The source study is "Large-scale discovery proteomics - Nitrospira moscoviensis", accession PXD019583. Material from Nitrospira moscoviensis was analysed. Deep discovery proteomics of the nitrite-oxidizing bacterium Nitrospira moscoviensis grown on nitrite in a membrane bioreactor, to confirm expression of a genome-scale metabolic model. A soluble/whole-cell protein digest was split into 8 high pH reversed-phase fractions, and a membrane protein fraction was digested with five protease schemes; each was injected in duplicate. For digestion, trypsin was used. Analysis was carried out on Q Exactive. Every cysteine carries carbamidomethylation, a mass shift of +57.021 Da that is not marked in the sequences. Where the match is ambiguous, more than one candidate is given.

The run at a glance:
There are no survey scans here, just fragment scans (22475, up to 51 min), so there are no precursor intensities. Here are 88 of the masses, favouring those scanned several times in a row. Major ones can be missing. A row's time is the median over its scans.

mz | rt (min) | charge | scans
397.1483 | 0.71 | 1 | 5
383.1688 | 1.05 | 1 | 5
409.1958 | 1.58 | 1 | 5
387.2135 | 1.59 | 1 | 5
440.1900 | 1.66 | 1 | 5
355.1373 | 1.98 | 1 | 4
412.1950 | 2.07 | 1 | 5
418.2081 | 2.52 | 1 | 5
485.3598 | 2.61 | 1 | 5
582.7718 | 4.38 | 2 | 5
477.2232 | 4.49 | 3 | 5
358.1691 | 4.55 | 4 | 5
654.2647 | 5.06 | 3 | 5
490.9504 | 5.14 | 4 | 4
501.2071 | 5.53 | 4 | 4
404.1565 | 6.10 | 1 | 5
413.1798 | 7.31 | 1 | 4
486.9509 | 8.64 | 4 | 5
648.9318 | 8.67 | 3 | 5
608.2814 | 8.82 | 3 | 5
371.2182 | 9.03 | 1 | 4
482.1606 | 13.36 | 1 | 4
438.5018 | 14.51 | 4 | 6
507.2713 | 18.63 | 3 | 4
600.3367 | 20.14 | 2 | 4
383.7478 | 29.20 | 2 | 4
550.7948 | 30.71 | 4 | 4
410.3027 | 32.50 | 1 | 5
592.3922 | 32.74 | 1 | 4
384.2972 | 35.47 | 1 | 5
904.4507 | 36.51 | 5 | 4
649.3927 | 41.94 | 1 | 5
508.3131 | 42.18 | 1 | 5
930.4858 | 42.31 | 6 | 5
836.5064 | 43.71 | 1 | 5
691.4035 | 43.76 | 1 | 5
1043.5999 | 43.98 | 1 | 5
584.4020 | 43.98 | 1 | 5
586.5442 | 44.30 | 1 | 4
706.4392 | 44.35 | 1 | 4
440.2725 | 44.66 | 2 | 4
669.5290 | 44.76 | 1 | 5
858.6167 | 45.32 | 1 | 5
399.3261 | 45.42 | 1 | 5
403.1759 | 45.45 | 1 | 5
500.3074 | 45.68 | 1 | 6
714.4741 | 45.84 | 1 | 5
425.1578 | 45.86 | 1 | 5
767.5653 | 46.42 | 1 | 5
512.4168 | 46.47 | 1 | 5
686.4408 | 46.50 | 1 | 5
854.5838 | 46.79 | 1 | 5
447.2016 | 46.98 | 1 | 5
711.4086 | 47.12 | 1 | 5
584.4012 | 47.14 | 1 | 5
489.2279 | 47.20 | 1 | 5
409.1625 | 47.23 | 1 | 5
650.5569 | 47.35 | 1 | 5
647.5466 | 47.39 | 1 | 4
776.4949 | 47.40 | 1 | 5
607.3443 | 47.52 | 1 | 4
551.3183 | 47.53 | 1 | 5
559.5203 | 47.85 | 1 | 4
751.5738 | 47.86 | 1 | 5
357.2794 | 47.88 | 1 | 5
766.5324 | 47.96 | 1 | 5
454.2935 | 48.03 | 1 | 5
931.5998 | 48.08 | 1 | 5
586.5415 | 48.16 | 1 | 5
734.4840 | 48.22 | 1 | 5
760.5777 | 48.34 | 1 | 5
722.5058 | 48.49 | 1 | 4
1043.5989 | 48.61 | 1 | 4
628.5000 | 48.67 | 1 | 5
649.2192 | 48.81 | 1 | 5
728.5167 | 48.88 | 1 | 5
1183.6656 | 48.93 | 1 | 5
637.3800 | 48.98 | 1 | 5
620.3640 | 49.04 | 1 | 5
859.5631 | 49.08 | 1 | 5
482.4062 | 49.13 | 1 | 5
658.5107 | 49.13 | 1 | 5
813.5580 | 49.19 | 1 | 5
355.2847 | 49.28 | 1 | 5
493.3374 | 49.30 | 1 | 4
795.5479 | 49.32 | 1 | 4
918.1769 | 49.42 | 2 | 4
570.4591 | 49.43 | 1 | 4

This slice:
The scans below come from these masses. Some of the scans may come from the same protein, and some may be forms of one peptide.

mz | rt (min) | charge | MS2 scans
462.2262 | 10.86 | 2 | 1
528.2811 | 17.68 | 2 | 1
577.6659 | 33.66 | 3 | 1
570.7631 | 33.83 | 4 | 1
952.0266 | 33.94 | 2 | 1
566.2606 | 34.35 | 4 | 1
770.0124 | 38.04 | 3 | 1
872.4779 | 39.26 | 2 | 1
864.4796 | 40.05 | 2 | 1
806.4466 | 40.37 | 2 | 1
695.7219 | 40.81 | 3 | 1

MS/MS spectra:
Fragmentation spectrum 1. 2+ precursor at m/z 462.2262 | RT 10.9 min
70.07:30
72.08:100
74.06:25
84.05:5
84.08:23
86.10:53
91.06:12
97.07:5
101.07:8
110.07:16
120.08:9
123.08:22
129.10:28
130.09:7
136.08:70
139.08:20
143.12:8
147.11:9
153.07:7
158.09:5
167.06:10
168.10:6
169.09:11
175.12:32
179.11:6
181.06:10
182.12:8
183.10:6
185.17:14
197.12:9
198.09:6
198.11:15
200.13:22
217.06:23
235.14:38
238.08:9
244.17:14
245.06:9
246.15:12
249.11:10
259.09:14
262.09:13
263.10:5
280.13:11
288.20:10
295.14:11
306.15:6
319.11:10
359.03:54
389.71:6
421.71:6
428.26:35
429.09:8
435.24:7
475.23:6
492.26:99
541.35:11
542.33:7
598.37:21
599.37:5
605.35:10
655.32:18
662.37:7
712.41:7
Best candidate: M(+15.99)NGLGM(+15.99)IR
Match probability: 99%
Protein: Putative Type IV pili biogenesis protein PilQ (NITMOv2_1246, A0A0K2G9X9)
Annotation: 86.10: Imm-L/I; 158.09: y1-17; 175.12: y1; 198.09: b2-64; 245.06: b2-17; 262.09: b2; 288.20: y2; 319.11: b3; 428.26: y4-64; 435.24: y3; 475.23: y4-17; 492.26: y4; 541.35: y5-64; 598.37: y6-64; 605.35: y5; 662.37: y6; 712.41: y7-64

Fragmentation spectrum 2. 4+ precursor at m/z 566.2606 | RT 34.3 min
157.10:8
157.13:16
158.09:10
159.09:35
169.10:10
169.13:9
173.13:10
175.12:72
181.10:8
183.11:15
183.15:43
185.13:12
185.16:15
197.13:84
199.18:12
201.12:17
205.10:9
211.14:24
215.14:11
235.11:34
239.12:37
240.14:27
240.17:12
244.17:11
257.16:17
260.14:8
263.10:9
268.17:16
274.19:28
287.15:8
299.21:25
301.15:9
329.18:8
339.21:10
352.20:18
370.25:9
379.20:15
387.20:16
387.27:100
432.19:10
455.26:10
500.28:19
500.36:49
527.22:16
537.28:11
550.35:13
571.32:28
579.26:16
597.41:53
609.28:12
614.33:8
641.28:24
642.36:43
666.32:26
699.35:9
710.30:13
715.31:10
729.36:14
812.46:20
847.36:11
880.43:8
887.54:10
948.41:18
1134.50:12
Best candidate: THIGQEVDFTWTHMFMD(-18.01)GK
Match probability: 85%
Also possible: other (15%)
Protein: Alginate export domain-containing protein (NITMOv2_4425, A0A0K2GIM6)
Annotation: 159.09: Imm-W; 239.12: b2; 260.14: b5-18^2; 301.15: y3; 352.20: b3; 432.19: y4; 537.28: b5; 579.26: y5; 666.32: b6; 710.30: y6; 847.36: y7; 880.43: b8; 948.41: y8; 1134.50: y9

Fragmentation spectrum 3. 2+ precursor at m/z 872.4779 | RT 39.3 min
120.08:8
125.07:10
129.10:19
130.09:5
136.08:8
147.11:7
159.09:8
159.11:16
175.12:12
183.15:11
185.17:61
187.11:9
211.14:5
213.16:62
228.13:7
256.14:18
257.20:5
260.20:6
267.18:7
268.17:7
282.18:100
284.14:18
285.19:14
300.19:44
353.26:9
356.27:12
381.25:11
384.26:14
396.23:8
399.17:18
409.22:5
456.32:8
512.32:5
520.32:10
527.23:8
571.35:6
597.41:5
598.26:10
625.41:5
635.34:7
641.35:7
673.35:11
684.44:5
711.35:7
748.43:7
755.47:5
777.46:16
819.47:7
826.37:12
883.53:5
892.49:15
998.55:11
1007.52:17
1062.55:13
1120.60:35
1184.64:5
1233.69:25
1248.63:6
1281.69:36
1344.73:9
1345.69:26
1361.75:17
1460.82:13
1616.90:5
Best candidate: LVSVPWDQALDM(+15.99)LLK
Match probability: 99%
Protein: Putative Type IV pili biogenesis protein PilQ (NITMOv2_1246, A0A0K2G9X9)
Annotation: 129.10: y1-18; 130.09: y1-17; 147.11: y1; 159.09: Imm-W; 159.11: int. VS-28; 185.17: a2; 187.11: int. VS; 213.16: b2; 256.14: int. PW-28; 260.20: y2; 282.18: b3-18; 284.14: int. PW; 300.19: b3; 381.25: b4-18; 399.17: int. PWD; 456.32: y4-64; 520.32: y4; 527.23: int. PWDQ; 571.35: y5-64; 598.26: int. PWDQA; 635.34: y5; 641.35: y11-64^2; 673.35: y11^2; 711.35: int. PWDQAL; 748.43: y6; 755.47: y7-64; 819.47: y7; 883.53: y8-64; 998.55: y9-64; 1062.55: y9; 1184.64: y10-64; 1248.63: y10; 1281.69: y11-64; 1345.69: y11
Another precursor seems to contribute: KGVVQILDDLAALAYR (2+), giving 175.12: y1; 285.19: b3; 384.26: b4; 409.22: y3; 512.32: b5; 625.41: b6; 777.46: y7; 892.49: y8; 1007.52: y9; 1120.60: y10; 1233.69: y11; 1361.75: y12; 1460.82: y13; 1616.90: y15

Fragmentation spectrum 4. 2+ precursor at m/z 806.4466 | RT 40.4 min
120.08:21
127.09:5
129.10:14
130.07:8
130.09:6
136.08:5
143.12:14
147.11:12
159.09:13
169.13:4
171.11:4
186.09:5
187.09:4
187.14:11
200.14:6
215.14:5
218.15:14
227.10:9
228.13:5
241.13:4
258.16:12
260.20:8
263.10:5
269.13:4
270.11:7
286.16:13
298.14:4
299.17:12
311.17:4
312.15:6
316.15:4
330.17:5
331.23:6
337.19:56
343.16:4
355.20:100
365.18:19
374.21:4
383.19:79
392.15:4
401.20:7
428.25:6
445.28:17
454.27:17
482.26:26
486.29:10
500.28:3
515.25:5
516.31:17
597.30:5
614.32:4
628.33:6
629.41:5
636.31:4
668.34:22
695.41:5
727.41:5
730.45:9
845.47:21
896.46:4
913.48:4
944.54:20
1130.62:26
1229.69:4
Best candidate: (-17.03)-QGTIVWVDTLANIAK
Match probability: 99%
Protein: Putative Type IV pili biogenesis protein PilQ (NITMOv2_1246, A0A0K2G9X9)
Annotation: 129.10: y1-18; 130.09: y1-17; 147.11: y1; 159.09: Imm-W; 186.09: int. AN; 187.14: int. TI-28; 200.14: y2-18; 215.14: int. TI; 218.15: y2; 228.13: int. NI; 258.16: int. VW-28; 270.11: b3; 286.16: int. VW; 298.14: int. VDT-18; 299.17: int. LAN; 312.15: int. DTL-18; 316.15: int. VDT; 330.17: int. DTL; 331.23: y3; 355.20: a4; 365.18: b4-18; 383.19: b4; 401.20: int. DTLA; 428.25: y4-17; 445.28: y4; 454.27: a5; 482.26: b5; 516.31: y5; 668.34: b6; 730.45: y7; 845.47: y8; 944.54: y9; 1130.62: y10; 1229.69: y11

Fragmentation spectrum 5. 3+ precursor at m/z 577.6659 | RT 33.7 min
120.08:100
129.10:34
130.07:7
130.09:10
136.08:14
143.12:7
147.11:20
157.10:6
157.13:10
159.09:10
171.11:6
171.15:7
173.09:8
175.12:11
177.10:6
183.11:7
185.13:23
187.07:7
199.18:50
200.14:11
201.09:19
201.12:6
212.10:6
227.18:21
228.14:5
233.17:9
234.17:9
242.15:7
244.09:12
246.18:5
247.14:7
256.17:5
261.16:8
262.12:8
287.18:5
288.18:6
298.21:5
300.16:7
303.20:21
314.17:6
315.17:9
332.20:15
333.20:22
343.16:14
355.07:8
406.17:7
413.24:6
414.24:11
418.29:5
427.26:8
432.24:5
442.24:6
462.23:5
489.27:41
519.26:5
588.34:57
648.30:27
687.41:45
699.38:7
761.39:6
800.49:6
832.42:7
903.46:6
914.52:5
Best candidate: LIAEVSGFNIVVGEGVK
Match probability: 90%
Protein: Putative Type IV pili biogenesis protein PilQ (NITMOv2_1246, A0A0K2G9X9)
Annotation: 120.08: Imm-F; 129.10: y1-18; 130.09: y1-17; 147.11: y1; 157.10: int. VG; 157.13: int. IA-28; 173.09: int. AE-28; 185.13: int. IA; 187.07: int. GE; 199.18: a2; 200.14: int. NI-28; 201.09: int. AE; 227.18: b2; 228.14: int. NI; 244.09: int. GEG; 246.18: y2; 256.17: int. VVG; 262.12: int. FN; 298.21: b3; 300.16: int. AEV; 303.20: y3; 314.17: int. IAE; 343.16: int. VGEG; 406.17: int. SGFN; 413.24: int. IAEV; 414.24: y4-18; 427.26: b4; 432.24: y4; 489.27: y5; 588.34: y6; 687.41: y7; 800.49: y8

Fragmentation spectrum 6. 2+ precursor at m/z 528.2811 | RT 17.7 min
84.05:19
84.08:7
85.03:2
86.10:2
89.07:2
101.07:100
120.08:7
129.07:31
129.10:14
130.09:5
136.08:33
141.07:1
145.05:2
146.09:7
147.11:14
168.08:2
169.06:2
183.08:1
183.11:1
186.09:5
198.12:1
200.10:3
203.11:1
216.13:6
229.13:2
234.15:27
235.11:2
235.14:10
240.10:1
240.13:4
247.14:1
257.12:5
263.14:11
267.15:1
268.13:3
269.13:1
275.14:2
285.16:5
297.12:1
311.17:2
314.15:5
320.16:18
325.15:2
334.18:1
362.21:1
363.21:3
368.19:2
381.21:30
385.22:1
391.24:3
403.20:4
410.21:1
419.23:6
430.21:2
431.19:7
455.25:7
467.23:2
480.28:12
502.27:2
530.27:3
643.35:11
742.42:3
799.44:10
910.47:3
Best candidate: GAQGVYVFSK
Match probability: 99%
Protein: Alginate export domain-containing protein (NITMOv2_4425, A0A0K2GIM6)
Annotation: 84.05: Imm-Q-17; 84.08: Imm-K-17; 101.07: a2; 120.08: Imm-F; 129.07: b2; 129.10: y1-18; 130.09: y1-17; 136.08: Imm-Y; 147.11: y1; 186.09: int. QG; 200.10: int. AQ; 216.13: y2-18; 229.13: a3; 234.15: y2; 235.11: int. FS; 235.14: int. VY-28; 240.10: b3-17; 247.14: int. VF; 257.12: b3; 263.14: int. VY; 285.16: int. QGV; 297.12: b4-17; 314.15: b4; 320.16: int. GVY; 334.18: int. VFS; 362.21: int. VYV; 363.21: y3-18; 381.21: y3; 410.21: int. YVF; 419.23: int. GVYV; 455.25: y8-18^2; 480.28: y4; 643.35: y5; 742.42: y6; 799.44: y7; 910.47: y8-17

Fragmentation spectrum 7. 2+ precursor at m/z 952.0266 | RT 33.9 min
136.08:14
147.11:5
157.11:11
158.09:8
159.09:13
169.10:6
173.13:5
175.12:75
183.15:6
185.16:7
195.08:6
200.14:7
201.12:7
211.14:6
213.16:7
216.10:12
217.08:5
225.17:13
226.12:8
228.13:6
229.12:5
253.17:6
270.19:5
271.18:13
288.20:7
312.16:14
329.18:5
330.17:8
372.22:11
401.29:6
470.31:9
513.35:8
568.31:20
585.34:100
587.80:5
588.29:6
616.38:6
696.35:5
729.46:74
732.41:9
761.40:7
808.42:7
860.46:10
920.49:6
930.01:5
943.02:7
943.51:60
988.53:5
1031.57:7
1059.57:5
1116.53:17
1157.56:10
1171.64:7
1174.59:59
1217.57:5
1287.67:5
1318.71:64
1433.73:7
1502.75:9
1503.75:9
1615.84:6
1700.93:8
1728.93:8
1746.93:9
Best candidate: RISLDFQQADITNILR
Match probability: 99%
Protein: Putative Type IV pili biogenesis protein PilQ (NITMOv2_1246, A0A0K2G9X9)
Annotation: 157.11: y1-18; 158.09: y1-17; 173.13: int. IS-28; 175.12: y1; 200.14: int. NI-28; 201.12: int. IS; 216.10: int. TN; 228.13: int. NI; 229.12: int. LD; 253.17: b2-17; 270.19: b2; 271.18: y2-17; 288.20: y2; 312.16: int. DIT-18; 329.18: int. ITN; 330.17: int. DIT; 401.29: y3; 470.31: b4; 568.31: b5-17; 585.34: b5; 587.80: b10^2; 588.29: b10^2 13C; 616.38: y5; 729.46: y6; 732.41: b6; 808.42: b14^2; 860.46: b7; 943.02: precursor-18^2; 943.51: precursor-17^2; 988.53: b8; 1031.57: a9; 1059.57: b9; 1157.56: b10-17; 1171.64: y10; 1174.59: b10; 1287.67: b11; 1318.71: y11; 1433.73: y12; 1502.75: b13; 1503.75: b13 13C; 1615.84: b14; 1700.93: a15; 1728.93: b15; 1746.93: y15

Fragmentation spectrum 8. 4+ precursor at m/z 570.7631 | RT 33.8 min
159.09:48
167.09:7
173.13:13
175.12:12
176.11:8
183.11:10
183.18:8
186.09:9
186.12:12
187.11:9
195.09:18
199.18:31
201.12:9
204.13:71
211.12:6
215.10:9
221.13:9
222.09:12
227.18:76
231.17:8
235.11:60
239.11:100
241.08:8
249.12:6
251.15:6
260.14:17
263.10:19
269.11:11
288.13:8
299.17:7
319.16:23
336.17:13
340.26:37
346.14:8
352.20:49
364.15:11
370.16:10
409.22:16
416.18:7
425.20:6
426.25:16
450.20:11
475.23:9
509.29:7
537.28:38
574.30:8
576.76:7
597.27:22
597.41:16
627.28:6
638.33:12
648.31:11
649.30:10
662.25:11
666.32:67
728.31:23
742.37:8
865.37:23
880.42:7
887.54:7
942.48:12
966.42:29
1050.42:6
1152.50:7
Relative to scan 2, the neutral mass is about 18.01 Da heavier. Recurring here: that scan's b2, b3, b5, b6 and b8. Moved by the same mass: that scan's y3 to 319.16, y4 to 450.20, y5 to 597.27, y6 to 728.31, y7 to 865.37.
Best candidate: THIGQEVDFTWTHMFMDGK
Match probability: 99%
Protein: Alginate export domain-containing protein (NITMOv2_4425, A0A0K2GIM6)
Annotation: 159.09: Imm-W; 186.09: int. GQ; 186.12: y2-18; 187.11: y2-17; 204.13: y2; 211.12: a2; 215.10: int. VD; 221.13: int. FT-28; 235.11: int. DF-28; 239.11: b2; 249.12: int. FT; 251.15: int. HI; 260.14: b5-18^2; 263.10: int. DF; 269.11: int. HM; 288.13: int. TW; 299.17: int. IGQ; 319.16: y3; 346.14: int. DFT-18; 352.20: b3; 364.15: int. DFT; 370.16: int. THM; 409.22: b4; 416.18: int. HMF; 425.20: int. WTH; 450.20: y4; 509.29: a5; 537.28: b5; 576.76: y9^2; 597.27: y5; 627.28: y10^2; 638.33: a6; 648.31: b6-18; 649.30: b6-17; 666.32: b6; 728.31: y6; 865.37: y7; 880.42: b8; 966.42: y8; 1152.50: y9

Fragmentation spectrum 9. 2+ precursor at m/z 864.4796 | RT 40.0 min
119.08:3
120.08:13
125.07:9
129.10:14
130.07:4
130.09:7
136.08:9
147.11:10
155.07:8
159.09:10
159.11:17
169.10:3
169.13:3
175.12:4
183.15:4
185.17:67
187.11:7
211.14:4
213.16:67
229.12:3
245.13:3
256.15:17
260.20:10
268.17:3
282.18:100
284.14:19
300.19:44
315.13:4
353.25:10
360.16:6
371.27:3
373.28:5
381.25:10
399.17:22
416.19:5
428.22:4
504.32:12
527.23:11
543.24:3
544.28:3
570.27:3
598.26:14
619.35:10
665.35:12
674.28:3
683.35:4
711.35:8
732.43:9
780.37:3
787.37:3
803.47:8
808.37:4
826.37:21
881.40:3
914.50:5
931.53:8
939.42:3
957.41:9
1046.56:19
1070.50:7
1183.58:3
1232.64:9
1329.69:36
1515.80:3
Relative to scan 3, the neutral mass is about 16.00 Da lighter. Shared peaks include that scan's b2, b3, y1 and y2. Moved by the same mass: that scan's y4 to 504.32, y5 to 619.35, y6 to 732.43, y7 to 803.47, y9 to 1046.56.
Best candidate: LVSVPWDQALDMLLK
Match probability: 99%
Protein: Putative Type IV pili biogenesis protein PilQ (NITMOv2_1246, A0A0K2G9X9)
Annotation: 129.10: y1-18; 130.09: y1-17; 147.11: y1; 159.09: Imm-W; 159.11: int. VS-28; 169.10: int. VS-18; 185.17: a2; 187.11: int. VS; 213.16: b2; 229.12: int. LD; 245.13: int. ML; 256.15: int. PW-28; 260.20: y2; 282.18: b3-18; 284.14: int. PW; 300.19: b3; 315.13: int. DQA; 360.16: int. LDM; 373.28: y3; 381.25: b4-18; 399.17: int. PWD; 428.22: int. DQAL; 504.32: y4; 527.23: int. PWDQ; 598.26: int. PWDQA; 619.35: y5; 665.35: y11^2; 711.35: int. PWDQAL; 732.43: y6; 803.47: y7; 914.50: y8-17; 931.53: y8; 1046.56: y9; 1232.64: y10; 1329.69: y11; 1515.80: y13

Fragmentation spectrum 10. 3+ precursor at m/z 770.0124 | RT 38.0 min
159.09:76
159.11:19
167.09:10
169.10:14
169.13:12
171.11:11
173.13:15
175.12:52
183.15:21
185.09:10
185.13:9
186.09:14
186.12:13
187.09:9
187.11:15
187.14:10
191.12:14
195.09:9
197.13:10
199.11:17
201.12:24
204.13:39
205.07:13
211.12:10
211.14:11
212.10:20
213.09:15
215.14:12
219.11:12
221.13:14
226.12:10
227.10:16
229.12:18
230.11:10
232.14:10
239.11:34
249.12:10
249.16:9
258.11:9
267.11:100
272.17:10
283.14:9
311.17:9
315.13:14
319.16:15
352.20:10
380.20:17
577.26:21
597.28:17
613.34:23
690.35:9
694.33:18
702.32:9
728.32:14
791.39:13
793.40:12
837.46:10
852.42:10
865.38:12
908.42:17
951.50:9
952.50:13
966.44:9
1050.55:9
Against scan 8, the neutral mass is about 27.99 Da heavier. Shared peaks include that scan's y2, y3, y5, y6 and y7. Shifted by that mass: that scan's b2 to 267.11, b3 to 380.20, b6 to 694.33, b8 to 908.42.
Best candidate: (+27.99)-THIGQEVDFTWTHMFMDGK
Match probability: 70%
Also possible: T(+27.99)HIGQEVDFTWTHMFMDGK (10%); other (20%)
These differ only in where the modification sits.
Protein: Alginate export domain-containing protein (NITMOv2_4425, A0A0K2GIM6), if the peptide is right
Annotation, assuming the first: 159.09: Imm-W; 186.12: y2-18; 187.11: y2-17; 204.13: y2; 219.11: b4^2; 239.11: a2; 267.11: b2; 283.14: b5^2; 315.13: int. GQE; 319.16: y3; 352.20: a3; 380.20: b3; 597.28: y5; 694.33: b6; 728.32: y6; 793.40: b7; 865.38: y7; 908.42: b8

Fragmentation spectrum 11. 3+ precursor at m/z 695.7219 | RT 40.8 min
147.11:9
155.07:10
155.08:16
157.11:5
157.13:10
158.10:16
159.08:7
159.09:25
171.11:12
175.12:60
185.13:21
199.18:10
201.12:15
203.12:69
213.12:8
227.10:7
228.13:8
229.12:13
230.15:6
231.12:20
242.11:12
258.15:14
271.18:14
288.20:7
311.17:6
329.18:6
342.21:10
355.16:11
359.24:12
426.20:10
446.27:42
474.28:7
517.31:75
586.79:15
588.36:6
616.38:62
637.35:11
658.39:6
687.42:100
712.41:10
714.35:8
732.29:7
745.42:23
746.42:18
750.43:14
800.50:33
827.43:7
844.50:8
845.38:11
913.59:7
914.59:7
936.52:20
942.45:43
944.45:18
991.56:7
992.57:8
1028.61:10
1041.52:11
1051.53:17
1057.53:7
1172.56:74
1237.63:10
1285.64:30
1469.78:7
Best candidate: MVDDDRLVIDLLAVASALR
Match probability: 99%
Protein: Putative Type IV pili biogenesis protein PilQ (NITMOv2_1246, A0A0K2G9X9)
Annotation: 157.11: y1-18; 157.13: int. LA-28; 159.08: int. AS; 171.11: int. AV; 175.12: y1; 185.13: int. LA; 201.12: int. ID-28; 203.12: a2; 229.12: int. ID; 231.12: b2; 258.15: int. VAS; 271.18: y2-17; 288.20: y2; 329.18: int. AVAS; 359.24: y3; 446.27: y4; 517.31: y5; 586.79: b10^2; 616.38: y6; 687.42: y7; 732.29: b6; 800.50: y8; 845.38: b7; 913.59: y9; 914.59: y9 13C; 944.45: b8; 1028.61: y10; 1057.53: b9; 1172.56: b10; 1285.64: b11; 1469.78: b13
Another precursor seems to contribute: GPWDWLYLWR (2+), giving 155.08: b2; 474.28: y3; 637.35: y4; 750.43: y5; 1237.63: y8

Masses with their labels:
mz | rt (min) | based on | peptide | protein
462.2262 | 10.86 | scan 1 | M(+15.99)NGLGM(+15.99)IR | Putative Type IV pili biogenesis protein PilQ (A0A0K2G9X9)
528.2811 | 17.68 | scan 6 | GAQGVYVFSK | Alginate export domain-containing protein (A0A0K2GIM6)
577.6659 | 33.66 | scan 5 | LIAEVSGFNIVVGEGVK | Putative Type IV pili biogenesis protein PilQ (A0A0K2G9X9)
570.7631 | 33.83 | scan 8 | THIGQEVDFTWTHMFMDGK | Alginate export domain-containing protein (A0A0K2GIM6)
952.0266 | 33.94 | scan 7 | RISLDFQQADITNILR | Putative Type IV pili biogenesis protein PilQ (A0A0K2G9X9)
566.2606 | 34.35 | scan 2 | THIGQEVDFTWTHMFMD(-18.01)GK | Alginate export domain-containing protein (A0A0K2GIM6)
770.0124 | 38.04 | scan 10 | (+27.99)-THIGQEVDFTWTHMFMDGK (uncertain) | Alginate export domain-containing protein (A0A0K2GIM6), if the peptide is right
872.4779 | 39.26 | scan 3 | LVSVPWDQALDM(+15.99)LLK | Putative Type IV pili biogenesis protein PilQ (A0A0K2G9X9)
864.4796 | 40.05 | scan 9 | LVSVPWDQALDMLLK | Putative Type IV pili biogenesis protein PilQ (A0A0K2G9X9)
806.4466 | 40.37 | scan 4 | (-17.03)-QGTIVWVDTLANIAK | Putative Type IV pili biogenesis protein PilQ (A0A0K2G9X9)
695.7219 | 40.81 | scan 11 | MVDDDRLVIDLLAVASALR | Putative Type IV pili biogenesis protein PilQ (A0A0K2G9X9)

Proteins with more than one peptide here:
- Scans 1, 3, 4, 5, 7, 9 and 11: 6 peptides of Putative Type IV pili biogenesis protein PilQ (NITMOv2_1246, A0A0K2G9X9). These scans cover residues 92-110, 237-269 and 276-313 of its 656 residues.
- Scans 2, 6 and 8: 2 peptides of Alginate export domain-containing protein (NITMOv2_4425, A0A0K2GIM6). These scans cover residues 498-507 and 513-531 of its 568 residues. Scan 10 may belong here too.